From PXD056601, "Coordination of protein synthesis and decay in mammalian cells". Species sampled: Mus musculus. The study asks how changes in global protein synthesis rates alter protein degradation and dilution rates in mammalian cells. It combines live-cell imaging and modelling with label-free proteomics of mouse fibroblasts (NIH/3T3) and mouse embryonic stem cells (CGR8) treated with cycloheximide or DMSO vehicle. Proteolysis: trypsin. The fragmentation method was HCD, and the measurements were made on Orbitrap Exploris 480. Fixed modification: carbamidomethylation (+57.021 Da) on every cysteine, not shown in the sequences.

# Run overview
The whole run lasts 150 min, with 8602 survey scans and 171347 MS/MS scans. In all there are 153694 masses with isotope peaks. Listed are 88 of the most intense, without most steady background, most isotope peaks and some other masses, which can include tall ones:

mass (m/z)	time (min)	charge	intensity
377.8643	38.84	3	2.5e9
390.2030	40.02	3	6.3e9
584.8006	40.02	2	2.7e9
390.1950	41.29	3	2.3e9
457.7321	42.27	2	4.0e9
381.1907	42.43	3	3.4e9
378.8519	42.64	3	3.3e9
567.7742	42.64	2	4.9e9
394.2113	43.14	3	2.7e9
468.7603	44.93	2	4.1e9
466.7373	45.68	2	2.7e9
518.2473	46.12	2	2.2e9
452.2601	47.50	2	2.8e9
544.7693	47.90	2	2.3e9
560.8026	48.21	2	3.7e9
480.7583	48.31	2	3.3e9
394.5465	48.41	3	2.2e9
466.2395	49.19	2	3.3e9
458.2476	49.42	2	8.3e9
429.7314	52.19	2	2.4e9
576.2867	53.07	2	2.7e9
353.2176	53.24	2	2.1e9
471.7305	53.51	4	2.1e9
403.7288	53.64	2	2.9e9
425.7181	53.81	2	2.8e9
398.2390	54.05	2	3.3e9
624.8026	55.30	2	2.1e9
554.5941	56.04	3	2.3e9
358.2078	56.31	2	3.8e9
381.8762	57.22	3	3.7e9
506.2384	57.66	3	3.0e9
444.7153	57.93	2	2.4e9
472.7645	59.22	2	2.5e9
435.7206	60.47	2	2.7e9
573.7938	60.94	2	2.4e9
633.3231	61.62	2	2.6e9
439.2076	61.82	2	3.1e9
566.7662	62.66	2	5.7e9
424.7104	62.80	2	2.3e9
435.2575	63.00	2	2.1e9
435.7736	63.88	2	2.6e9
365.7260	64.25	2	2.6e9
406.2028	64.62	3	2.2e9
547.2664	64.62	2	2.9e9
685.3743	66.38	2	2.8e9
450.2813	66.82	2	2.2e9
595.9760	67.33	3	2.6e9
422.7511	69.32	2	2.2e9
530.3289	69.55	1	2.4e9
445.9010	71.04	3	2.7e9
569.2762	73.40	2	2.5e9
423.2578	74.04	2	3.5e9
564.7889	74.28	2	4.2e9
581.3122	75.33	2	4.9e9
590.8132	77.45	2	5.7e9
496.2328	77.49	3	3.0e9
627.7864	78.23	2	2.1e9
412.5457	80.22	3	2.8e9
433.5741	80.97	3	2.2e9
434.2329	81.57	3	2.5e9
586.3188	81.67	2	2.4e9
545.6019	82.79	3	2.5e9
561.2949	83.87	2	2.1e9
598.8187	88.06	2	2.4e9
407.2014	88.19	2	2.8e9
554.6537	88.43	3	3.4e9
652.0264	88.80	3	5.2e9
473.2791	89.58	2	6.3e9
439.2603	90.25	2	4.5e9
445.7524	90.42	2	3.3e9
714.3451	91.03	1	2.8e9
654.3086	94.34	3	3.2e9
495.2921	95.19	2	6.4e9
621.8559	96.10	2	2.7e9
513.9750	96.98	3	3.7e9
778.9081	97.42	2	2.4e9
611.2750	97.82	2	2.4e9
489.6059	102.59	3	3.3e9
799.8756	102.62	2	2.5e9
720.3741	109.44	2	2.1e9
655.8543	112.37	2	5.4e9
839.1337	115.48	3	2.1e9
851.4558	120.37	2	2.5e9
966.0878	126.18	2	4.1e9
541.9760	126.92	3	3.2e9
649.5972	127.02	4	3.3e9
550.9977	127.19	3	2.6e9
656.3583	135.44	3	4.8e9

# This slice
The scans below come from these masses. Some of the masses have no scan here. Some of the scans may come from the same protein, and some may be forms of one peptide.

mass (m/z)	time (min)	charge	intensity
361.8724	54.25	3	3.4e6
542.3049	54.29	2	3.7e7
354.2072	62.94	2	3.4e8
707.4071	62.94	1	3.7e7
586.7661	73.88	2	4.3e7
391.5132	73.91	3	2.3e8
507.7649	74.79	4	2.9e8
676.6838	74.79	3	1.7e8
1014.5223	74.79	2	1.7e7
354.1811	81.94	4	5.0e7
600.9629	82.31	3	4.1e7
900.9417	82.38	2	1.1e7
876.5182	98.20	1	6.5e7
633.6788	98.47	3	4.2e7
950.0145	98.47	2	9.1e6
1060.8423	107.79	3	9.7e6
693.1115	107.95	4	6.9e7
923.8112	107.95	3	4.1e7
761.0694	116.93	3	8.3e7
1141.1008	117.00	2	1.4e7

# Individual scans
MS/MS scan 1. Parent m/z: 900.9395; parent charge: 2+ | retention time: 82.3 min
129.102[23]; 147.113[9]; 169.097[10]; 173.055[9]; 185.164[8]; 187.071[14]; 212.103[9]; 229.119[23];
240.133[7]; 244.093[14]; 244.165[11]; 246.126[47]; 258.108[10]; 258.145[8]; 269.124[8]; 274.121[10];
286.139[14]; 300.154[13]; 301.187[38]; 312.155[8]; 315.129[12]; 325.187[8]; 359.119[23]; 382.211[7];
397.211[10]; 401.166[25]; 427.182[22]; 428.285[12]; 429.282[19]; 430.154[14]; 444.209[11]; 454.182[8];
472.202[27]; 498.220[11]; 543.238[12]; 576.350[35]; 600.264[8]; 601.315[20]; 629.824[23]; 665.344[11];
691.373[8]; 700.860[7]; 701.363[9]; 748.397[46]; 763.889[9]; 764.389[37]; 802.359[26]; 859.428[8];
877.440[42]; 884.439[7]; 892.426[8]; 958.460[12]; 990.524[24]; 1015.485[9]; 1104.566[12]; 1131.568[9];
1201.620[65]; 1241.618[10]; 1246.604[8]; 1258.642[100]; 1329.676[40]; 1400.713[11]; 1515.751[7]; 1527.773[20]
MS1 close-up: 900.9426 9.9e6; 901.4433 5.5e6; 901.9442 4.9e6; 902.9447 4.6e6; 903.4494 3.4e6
Assignment: GDLDAAGPNLEGDFKGPK
Confidence: 0.99
Not ruled out: none found
Assigned peaks: 147.113 = y1, 244.165 = y2, 301.187 = y3, 429.282 = y4, 576.350 = y5, 691.373 = y6, 748.397 = y7, 877.440 = y8, 990.524 = y9, 1104.566 = y10, 1201.620 = y11, 601.315 = y11^2+, 1258.642 = y12, 629.824 = y12^2+, 1329.676 = y13, 665.344 = y13^2+, 1400.713 = y14, 700.860 = y14^2+, 1515.751 = y15, 173.055 = b2, 286.139 = b3, 401.166 = b4, 472.202 = b5, 543.238 = b6, 600.264 = b7, 129.102 = y1-18, 859.428 = y8-18, 1241.618 = y12-17, 258.145 = a3, 444.209 = a5, 892.426 = precursor-17^2+, 187.071 = int. DA, 212.103 = int. PN, 229.119 = int. DL, 258.108 = int. DAA, 269.124 = int. GPN, 300.154 = int. LDA, 315.129 = int. DAAG, 325.187 = int. PNL, 382.211 = int. GPNL, 701.363 = y14^2+ M+1

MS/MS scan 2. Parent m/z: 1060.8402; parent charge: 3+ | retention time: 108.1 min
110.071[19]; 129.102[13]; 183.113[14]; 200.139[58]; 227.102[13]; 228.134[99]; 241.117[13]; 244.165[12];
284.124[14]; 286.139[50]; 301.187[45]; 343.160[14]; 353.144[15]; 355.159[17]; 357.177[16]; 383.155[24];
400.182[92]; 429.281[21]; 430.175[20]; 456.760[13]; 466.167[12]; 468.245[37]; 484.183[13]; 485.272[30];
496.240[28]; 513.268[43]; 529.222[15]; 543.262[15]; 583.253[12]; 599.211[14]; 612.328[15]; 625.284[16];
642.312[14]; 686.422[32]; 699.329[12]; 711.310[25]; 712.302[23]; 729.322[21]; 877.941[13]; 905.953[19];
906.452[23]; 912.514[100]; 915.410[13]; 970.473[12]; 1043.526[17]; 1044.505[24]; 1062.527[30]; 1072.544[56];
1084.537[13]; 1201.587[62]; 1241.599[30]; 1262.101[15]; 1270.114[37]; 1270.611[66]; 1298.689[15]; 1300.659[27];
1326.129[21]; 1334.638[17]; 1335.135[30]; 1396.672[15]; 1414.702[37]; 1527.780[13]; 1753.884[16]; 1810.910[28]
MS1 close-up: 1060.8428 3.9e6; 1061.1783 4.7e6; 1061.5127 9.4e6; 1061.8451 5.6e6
Assignment: GDINIEGPSMNIEGPELNVECPEGSLKGPK
Confidence: 0.99
Not ruled out: none found
Assigned peaks: 244.165 = y2, 301.187 = y3, 429.281 = y4, 686.422 = y7, 912.514 = y9, 456.760 = y9^2+, 1072.544 = y10, 1201.587 = y11, 1300.659 = y12, 1414.702 = y13, 1527.780 = y14, 1753.884 = y16, 1810.910 = y17, 905.953 = y17^2+, 970.473 = y18^2+, 1270.114 = y24^2+, 1334.638 = y25^2+, 286.139 = b3, 400.182 = b4, 513.268 = b5, 642.312 = b6, 699.329 = b7, 129.102 = y1-18, 1326.129 = y25-17^2+, 383.155 = b4-17, 496.240 = b5-17, 625.284 = b6-17, 485.272 = a5, 200.139 = int. IN-28, 227.102 = int. PE, 228.134 = int. IN, 284.124 = int. EGP, 343.160 = int. DIN, 357.177 = int. NIE, 430.175 = int. PSMN, 543.262 = int. PSMNI, 906.452 = y17^2+ M+1, 1270.611 = y24^2+ M+1, 1335.135 = y25^2+ M+1

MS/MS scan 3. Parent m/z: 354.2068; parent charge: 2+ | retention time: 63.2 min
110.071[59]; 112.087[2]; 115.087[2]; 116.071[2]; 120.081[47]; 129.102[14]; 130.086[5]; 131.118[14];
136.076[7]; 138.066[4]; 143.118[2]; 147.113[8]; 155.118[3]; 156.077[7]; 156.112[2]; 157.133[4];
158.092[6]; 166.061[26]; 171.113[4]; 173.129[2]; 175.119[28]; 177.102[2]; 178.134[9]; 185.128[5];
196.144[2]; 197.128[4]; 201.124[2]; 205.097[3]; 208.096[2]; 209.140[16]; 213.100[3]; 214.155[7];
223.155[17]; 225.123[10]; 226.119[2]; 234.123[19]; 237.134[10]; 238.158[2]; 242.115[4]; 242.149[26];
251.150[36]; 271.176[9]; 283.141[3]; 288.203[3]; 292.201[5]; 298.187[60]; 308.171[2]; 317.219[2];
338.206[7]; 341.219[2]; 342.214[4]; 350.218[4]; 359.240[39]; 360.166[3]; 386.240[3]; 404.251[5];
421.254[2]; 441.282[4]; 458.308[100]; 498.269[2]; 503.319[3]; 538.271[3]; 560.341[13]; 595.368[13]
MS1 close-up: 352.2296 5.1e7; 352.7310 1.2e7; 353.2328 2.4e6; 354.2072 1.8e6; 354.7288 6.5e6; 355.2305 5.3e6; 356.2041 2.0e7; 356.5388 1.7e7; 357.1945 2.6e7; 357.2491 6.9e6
Assignment: FGVSGIK
Confidence: 0.90
Not ruled out: none found
Assigned peaks: 147.113 = y1, 317.219 = y3, 404.251 = y4, 503.319 = y5, 560.341 = y6, 205.097 = b2, 129.102 = y1-18, 130.086 = y1-17, 386.240 = y4-18, 177.102 = a2, 120.081 = imm F

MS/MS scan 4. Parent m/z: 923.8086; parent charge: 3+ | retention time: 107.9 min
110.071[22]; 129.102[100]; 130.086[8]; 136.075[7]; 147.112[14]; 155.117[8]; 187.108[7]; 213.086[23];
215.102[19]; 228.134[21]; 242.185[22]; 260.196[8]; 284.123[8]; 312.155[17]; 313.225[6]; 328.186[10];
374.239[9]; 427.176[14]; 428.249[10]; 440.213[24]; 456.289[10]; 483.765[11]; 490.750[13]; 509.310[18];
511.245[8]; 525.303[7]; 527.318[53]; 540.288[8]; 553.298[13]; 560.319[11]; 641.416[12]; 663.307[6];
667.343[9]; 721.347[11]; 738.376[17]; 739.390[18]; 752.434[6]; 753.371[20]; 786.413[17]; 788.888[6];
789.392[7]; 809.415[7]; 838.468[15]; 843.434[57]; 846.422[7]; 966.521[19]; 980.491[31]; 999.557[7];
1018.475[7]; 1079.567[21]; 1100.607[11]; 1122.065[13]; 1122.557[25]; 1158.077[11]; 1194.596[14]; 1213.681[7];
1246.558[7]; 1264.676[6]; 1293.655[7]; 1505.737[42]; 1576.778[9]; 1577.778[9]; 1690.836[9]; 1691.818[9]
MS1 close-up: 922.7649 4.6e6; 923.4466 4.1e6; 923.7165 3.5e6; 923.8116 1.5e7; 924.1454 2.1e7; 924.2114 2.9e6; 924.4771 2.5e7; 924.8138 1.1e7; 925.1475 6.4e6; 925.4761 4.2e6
Assignment: VDIKAPDVQLNAPDVDVHGPEWNLK
Confidence: 0.99
Not ruled out: none found
Assigned peaks: 147.112 = y1, 260.196 = y2, 374.239 = y3, 560.319 = y4, 786.413 = y6, 843.434 = y7, 980.491 = y8, 490.750 = y8^2+, 1079.567 = y9, 540.288 = y9^2+, 1194.596 = y10, 1293.655 = y11, 1505.737 = y13, 753.371 = y13^2+, 1576.778 = y14, 788.888 = y14^2+, 1122.065 = y20^2+, 215.102 = b2, 328.186 = b3, 527.318 = b5, 739.390 = b7, 838.468 = b8, 966.521 = b9, 483.765 = b9^2+, 1264.676 = b12, 129.102 = y1-18, 130.086 = y1-17, 242.185 = y2-18, 509.310 = b5-18, 187.108 = a2, 213.086 = int. PD, 228.134 = int. VQ, 284.123 = int. APD, 312.155 = int. PDV, 313.225 = int. IKA, 428.249 = int. DIKA, 440.213 = int. PDVQ, 553.298 = int. PDVQL, 663.307 = int. PDVDVH, 667.343 = int. PDVQLN, 110.071 = imm H, 789.392 = y14^2+ M+1, 1122.557 = y20^2+ M+1, 1577.778 = y14 M+1

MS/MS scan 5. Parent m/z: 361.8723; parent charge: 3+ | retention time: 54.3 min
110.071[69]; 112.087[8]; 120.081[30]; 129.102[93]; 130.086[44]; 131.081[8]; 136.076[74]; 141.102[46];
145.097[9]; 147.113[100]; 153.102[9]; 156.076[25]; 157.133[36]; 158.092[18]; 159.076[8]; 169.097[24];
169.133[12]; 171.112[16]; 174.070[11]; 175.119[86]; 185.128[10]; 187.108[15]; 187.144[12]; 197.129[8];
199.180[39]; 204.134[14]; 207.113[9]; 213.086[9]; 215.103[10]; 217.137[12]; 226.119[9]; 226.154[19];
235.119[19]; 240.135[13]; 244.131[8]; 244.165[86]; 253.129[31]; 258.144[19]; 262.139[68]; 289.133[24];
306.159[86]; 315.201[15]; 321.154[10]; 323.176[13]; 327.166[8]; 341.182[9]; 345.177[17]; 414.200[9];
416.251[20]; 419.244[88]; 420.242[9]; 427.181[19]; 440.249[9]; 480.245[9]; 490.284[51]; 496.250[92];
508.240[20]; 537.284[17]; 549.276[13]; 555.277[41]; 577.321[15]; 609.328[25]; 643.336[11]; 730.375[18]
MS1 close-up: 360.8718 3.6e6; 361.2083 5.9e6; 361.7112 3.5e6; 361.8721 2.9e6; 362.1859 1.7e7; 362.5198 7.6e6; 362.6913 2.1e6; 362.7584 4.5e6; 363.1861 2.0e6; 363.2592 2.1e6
Assignment: KPDVDITAPK
Confidence: 0.99
Not ruled out: none found
Assigned peaks: 147.113 = y1, 244.165 = y2, 315.201 = y3, 416.251 = y4, 226.154 = b2, 341.182 = b3, 440.249 = b4, 555.277 = b5, 129.102 = y1-18, 130.086 = y1-17

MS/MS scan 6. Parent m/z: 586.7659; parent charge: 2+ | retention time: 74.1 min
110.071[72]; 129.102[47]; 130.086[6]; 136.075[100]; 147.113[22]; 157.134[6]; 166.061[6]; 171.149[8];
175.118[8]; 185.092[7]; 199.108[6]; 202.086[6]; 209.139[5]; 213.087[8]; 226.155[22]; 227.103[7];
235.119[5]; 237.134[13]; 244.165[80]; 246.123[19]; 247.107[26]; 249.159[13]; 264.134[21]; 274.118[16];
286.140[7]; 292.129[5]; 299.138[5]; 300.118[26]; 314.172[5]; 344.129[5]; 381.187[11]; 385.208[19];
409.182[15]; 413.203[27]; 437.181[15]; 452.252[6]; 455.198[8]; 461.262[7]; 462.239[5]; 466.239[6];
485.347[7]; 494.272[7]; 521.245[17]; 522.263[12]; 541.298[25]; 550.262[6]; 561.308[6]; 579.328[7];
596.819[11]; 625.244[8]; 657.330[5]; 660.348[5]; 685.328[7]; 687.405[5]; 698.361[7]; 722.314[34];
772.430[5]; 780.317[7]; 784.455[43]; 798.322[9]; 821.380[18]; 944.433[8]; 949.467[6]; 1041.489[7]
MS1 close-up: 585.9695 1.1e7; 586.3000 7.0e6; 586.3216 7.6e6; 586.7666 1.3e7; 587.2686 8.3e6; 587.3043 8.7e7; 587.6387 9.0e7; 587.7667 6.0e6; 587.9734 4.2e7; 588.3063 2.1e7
Assignment: MPDMHVSMPK
Confidence: 0.99
Not ruled out: none found
Assigned peaks: 147.113 = y1, 244.165 = y2, 462.239 = y4, 561.308 = y5, 698.361 = y6, 944.433 = y8, 1041.489 = y9, 521.245 = y9^2+, 344.129 = b3, 798.322 = b7, 129.102 = y1-18, 130.086 = y1-17, 226.155 = y2-18, 780.317 = b7-18, 110.071 = imm H

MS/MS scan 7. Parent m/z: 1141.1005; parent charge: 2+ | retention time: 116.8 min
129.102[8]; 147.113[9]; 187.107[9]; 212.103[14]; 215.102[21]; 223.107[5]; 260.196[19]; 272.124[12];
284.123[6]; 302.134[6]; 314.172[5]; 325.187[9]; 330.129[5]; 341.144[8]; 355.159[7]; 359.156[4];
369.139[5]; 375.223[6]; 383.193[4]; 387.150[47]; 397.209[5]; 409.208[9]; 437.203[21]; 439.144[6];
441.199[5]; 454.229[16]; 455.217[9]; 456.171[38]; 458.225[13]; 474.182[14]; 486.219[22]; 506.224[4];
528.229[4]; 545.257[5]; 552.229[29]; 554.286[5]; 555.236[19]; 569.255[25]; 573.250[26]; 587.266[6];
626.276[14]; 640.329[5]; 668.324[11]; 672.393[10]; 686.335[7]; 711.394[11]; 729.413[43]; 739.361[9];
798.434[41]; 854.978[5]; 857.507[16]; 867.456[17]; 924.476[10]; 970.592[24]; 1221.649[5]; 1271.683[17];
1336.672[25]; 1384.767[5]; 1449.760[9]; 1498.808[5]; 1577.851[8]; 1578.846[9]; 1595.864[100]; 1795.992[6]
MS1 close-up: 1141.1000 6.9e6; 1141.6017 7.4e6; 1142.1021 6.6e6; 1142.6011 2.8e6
Assignment: GDVDVSIPNIEGDLKGPSLDIK
Confidence: 0.99
Not ruled out: none found
Assigned peaks: 147.113 = y1, 260.196 = y2, 375.223 = y3, 672.393 = y6, 729.413 = y7, 857.507 = y8, 970.592 = y9, 1271.683 = y12, 1384.767 = y13, 1498.808 = y14, 1595.864 = y15, 798.434 = y15^2+, 854.978 = y16^2+, 1795.992 = y17, 272.124 = b3, 387.150 = b4, 486.219 = b5, 573.250 = b6, 686.335 = b7, 129.102 = y1-18, 1577.851 = y15-18, 1578.846 = y15-17, 369.139 = b4-18, 555.236 = b6-18, 668.324 = b7-18, 359.156 = a4, 458.225 = a5, 545.257 = a6, 187.107 = int. VS, 212.103 = int. PN, 215.102 = int. DV, 284.123 = int. DVS-18, 302.134 = int. DVS, 314.172 = int. VDV, 325.187 = int. IPN, 330.129 = int. DVD, 454.229 = int. PNIE, 626.276 = int. PNIEGD

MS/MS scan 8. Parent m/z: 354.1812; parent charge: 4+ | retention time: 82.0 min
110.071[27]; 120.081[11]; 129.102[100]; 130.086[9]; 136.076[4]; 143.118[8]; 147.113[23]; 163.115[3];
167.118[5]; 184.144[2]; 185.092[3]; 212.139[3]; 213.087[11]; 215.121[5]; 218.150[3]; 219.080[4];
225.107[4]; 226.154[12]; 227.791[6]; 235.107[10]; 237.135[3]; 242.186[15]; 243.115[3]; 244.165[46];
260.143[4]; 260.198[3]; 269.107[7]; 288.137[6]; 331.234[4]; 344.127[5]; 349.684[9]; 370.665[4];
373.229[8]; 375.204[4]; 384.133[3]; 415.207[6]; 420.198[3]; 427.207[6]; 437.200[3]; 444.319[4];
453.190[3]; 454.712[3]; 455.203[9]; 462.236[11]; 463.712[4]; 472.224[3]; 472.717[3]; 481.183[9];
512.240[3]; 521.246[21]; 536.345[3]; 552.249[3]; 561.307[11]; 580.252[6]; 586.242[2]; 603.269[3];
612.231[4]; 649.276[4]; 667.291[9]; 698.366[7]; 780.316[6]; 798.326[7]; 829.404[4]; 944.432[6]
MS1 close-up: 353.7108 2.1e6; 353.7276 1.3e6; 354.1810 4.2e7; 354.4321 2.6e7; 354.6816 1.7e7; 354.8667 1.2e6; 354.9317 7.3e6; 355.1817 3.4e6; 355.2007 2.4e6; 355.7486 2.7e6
Relative to scan 6, this peptide measures about 241.18 Da heavier. Shared peaks include scan 6's y1, y2, y4, y5, y6, y8 and y9^2+.
Assignment: LKMPDMHVSMPK
Confidence: 0.99
Not ruled out: none found
Assigned peaks: 147.113 = y1, 244.165 = y2, 375.204 = y3, 462.236 = y4, 561.307 = y5, 698.366 = y6, 349.684 = y6^2+, 829.404 = y7, 415.207 = y7^2+, 944.432 = y8, 472.717 = y8^2+, 521.246 = y9^2+, 242.186 = b2, 373.229 = b3, 427.207 = b7^2+, 129.102 = y1-18, 130.086 = y1-17, 226.154 = y2-18, 463.712 = y8-18^2+, 512.240 = y9-18^2+, 185.092 = int. PD-28, 213.087 = int. PD, 219.080 = int. SM, 237.135 = int. HV, 260.143 = int. KM, 269.107 = int. MH, 344.127 = int. MPD, 384.133 = int. DMH, 472.224 = int. KMPD, 481.183 = int. PDMH, 580.252 = int. PDMHV, 667.291 = int. PDMHVS, 110.071 = imm H

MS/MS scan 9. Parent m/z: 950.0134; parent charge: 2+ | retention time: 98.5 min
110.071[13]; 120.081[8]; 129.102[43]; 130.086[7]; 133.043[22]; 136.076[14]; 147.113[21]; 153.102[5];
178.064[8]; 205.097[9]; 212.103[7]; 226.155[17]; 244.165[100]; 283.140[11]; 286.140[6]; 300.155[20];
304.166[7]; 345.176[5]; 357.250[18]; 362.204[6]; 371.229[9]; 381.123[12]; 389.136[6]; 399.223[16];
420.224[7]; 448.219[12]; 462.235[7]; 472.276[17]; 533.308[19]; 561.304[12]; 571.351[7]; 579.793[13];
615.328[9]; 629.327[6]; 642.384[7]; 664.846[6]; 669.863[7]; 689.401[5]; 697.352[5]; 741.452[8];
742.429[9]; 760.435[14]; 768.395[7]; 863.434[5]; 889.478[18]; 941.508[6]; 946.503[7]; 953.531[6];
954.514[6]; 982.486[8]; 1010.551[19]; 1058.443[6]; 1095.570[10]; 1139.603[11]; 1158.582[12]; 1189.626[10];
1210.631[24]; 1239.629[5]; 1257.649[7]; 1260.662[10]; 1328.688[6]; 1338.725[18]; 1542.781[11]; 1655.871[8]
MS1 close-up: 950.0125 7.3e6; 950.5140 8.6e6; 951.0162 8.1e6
Assignment: FGVSGIKAEGPDVAVDLPK
Confidence: 0.99
Not ruled out: none found
Assigned peaks: 147.113 = y1, 244.165 = y2, 357.250 = y3, 472.276 = y4, 571.351 = y5, 642.384 = y6, 741.452 = y7, 953.531 = y9, 1010.551 = y10, 1139.603 = y11, 1210.631 = y12, 1338.725 = y13, 669.863 = y13^2+, 205.097 = b2, 304.166 = b3, 448.219 = b5, 561.304 = b6, 689.401 = b7, 760.435 = b8, 889.478 = b9, 946.503 = b10, 1158.582 = b12, 579.793 = b12^2+, 1257.649 = b13, 629.327 = b13^2+, 1328.688 = b14, 664.846 = b14^2+, 1542.781 = b16, 1655.871 = b17, 129.102 = y1-18, 130.086 = y1-17, 226.155 = y2-18, 742.429 = b8-18, 1239.629 = b13-18, 420.224 = a5, 533.308 = a6, 941.508 = precursor-17^2+, 286.140 = int. DVA, 399.223 = int. AVDL, 120.081 = imm F

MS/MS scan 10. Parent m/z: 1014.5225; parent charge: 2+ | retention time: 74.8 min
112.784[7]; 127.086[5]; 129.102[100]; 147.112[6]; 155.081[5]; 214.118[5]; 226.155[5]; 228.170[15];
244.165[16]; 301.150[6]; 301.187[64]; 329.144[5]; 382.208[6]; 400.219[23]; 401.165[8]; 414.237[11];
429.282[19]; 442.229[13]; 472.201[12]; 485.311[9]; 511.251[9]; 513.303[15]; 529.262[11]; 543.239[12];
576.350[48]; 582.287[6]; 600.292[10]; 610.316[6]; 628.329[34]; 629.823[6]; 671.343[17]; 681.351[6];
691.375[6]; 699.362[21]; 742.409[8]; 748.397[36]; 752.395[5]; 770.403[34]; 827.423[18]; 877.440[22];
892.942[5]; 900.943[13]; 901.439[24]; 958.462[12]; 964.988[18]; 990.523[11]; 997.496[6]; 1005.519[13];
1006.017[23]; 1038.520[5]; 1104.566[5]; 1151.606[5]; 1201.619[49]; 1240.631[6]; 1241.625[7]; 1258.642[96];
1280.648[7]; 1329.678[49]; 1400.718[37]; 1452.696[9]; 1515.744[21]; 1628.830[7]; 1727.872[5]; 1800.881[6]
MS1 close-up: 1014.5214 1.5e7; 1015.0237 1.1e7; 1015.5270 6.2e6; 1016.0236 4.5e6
Compared with scan 1, this peptide measures about 227.17 Da heavier. Recurring here: scan 1's y9, y10, y11, y12, y12^2+, y13, y14 and y15. Shifted by that mass: that scan's b2 to 400.219 (b4 here), b3 to 513.303 (b5 here), b4 to 628.329 (b6 here), b5 to 699.362 (b7 here), b6 to 770.403 (b8 here).
Assignment: VKGDLDAAGPNLEGDFKGPK
Confidence: 0.99
Not ruled out: none found
Assigned peaks: 147.112 = y1, 244.165 = y2, 301.187 = y3, 429.282 = y4, 576.350 = y5, 691.375 = y6, 748.397 = y7, 877.440 = y8, 990.523 = y9, 1104.566 = y10, 1201.619 = y11, 1258.642 = y12, 629.823 = y12^2+, 1329.678 = y13, 1400.718 = y14, 1515.744 = y15, 1628.830 = y16, 1800.881 = y18, 900.943 = y18^2+, 964.988 = y19^2+, 228.170 = b2, 400.219 = b4, 513.303 = b5, 628.329 = b6, 699.362 = b7, 770.403 = b8, 827.423 = b9, 1038.520 = b11, 1151.606 = b12, 1280.648 = b13, 1452.696 = b15, 1727.872 = b17, 892.942 = b18^2+, 129.102 = y1-18, 226.155 = y2-18, 1240.631 = y12-18, 1241.625 = y12-17, 382.208 = b4-18, 610.316 = b6-18, 681.351 = b7-18, 752.395 = b8-18, 511.251 = b11-17^2+, 485.311 = a5, 742.409 = a8, 1005.519 = precursor-18^2+, 1006.017 = precursor-17^2+, 127.086 = int. GP-28, 155.081 = int. GP, 301.150 = int. KGD, 401.165 = int. GDLD, 414.237 = int. KGDL, 901.439 = y18^2+ M+1

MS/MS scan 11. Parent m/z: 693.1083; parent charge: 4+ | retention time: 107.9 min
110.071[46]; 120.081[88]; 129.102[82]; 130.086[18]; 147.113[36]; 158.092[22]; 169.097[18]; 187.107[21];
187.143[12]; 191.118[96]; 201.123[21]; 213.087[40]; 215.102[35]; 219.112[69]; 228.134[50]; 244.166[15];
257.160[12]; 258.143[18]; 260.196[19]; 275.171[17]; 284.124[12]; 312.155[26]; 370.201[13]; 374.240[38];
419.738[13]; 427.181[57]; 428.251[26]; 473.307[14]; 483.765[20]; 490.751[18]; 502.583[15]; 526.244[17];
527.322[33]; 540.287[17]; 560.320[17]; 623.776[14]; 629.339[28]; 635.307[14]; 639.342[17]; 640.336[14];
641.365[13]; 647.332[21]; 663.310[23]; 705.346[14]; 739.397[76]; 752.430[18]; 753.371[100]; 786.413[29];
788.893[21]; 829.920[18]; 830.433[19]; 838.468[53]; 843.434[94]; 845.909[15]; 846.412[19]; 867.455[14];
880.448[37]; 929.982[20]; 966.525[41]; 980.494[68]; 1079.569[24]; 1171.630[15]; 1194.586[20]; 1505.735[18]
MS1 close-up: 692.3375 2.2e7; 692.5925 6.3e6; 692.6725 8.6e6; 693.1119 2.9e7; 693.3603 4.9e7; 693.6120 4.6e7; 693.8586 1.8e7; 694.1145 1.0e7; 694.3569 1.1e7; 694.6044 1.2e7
Same neutral mass as scan 4, at another charge and at about the same time. Recurring here: that scan's y8, y8^2+, y9, y9^2+, y10, y13, y13^2+ and y14^2+.
Assignment: VDIKAPDVQLNAPDVDVHGPEWNLK
Confidence: 0.99
Not ruled out: none found
Assigned peaks: 147.113 = y1, 260.196 = y2, 374.240 = y3, 560.320 = y4, 786.413 = y6, 843.434 = y7, 980.494 = y8, 490.751 = y8^2+, 1079.569 = y9, 540.287 = y9^2+, 1194.586 = y10, 647.332 = y11^2+, 1505.735 = y13, 753.371 = y13^2+, 502.583 = y13^3+, 788.893 = y14^2+, 845.909 = y15^2+, 215.102 = b2, 527.322 = b5, 739.397 = b7, 370.201 = b7^2+, 838.468 = b8, 419.738 = b8^2+, 966.525 = b9, 483.765 = b9^2+, 129.102 = y1-18, 130.086 = y1-17, 187.107 = a2, 169.097 = int. AP, 213.087 = int. PD, 228.134 = int. VQ, 284.124 = int. APD, 312.155 = int. PDV, 427.181 = int. PDVD, 428.251 = int. DIKA, 663.310 = int. PDVDVH, 110.071 = imm H, 846.412 = y15^2+ M+1

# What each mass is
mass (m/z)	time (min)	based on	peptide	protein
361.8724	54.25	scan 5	KPDVDITAPK	Ahnak
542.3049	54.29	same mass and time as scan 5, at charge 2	KPDVDITAPK	Ahnak
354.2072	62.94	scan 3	FGVSGIK	Ahnak
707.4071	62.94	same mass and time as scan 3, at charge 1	FGVSGIK	Ahnak
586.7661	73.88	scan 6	MPDMHVSMPK	Ahnak
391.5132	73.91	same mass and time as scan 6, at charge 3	MPDMHVSMPK	Ahnak
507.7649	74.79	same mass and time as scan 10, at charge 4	VKGDLDAAGPNLEGDFKGPK	Ahnak
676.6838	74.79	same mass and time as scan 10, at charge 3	VKGDLDAAGPNLEGDFKGPK	Ahnak
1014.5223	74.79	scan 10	VKGDLDAAGPNLEGDFKGPK	Ahnak
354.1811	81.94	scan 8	LKMPDMHVSMPK	Ahnak
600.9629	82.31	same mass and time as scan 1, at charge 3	GDLDAAGPNLEGDFKGPK	Ahnak
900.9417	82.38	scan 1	GDLDAAGPNLEGDFKGPK	Ahnak
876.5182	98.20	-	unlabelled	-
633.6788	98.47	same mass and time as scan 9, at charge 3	FGVSGIKAEGPDVAVDLPK	Ahnak
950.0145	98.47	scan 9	FGVSGIKAEGPDVAVDLPK	Ahnak
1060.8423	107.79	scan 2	GDINIEGPSMNIEGPELNVECPEGSLKGPK	Ahnak
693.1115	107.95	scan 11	VDIKAPDVQLNAPDVDVHGPEWNLK	Ahnak
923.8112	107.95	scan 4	VDIKAPDVQLNAPDVDVHGPEWNLK	Ahnak
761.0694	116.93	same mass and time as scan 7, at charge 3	GDVDVSIPNIEGDLKGPSLDIK	Ahnak
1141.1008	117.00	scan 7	GDVDVSIPNIEGDLKGPSLDIK	Ahnak

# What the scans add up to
- Scans 1, 2, 3, 4, 5, 6, 7, 8, 9, 10 and 11: 10 peptides of AHNAK nucleoprotein (Ahnak, E9Q616). These scans cover residues 2963-2984, 3009-3020, 3103-3112, 3157-3201 and 3210-3258 of its 5656 residues.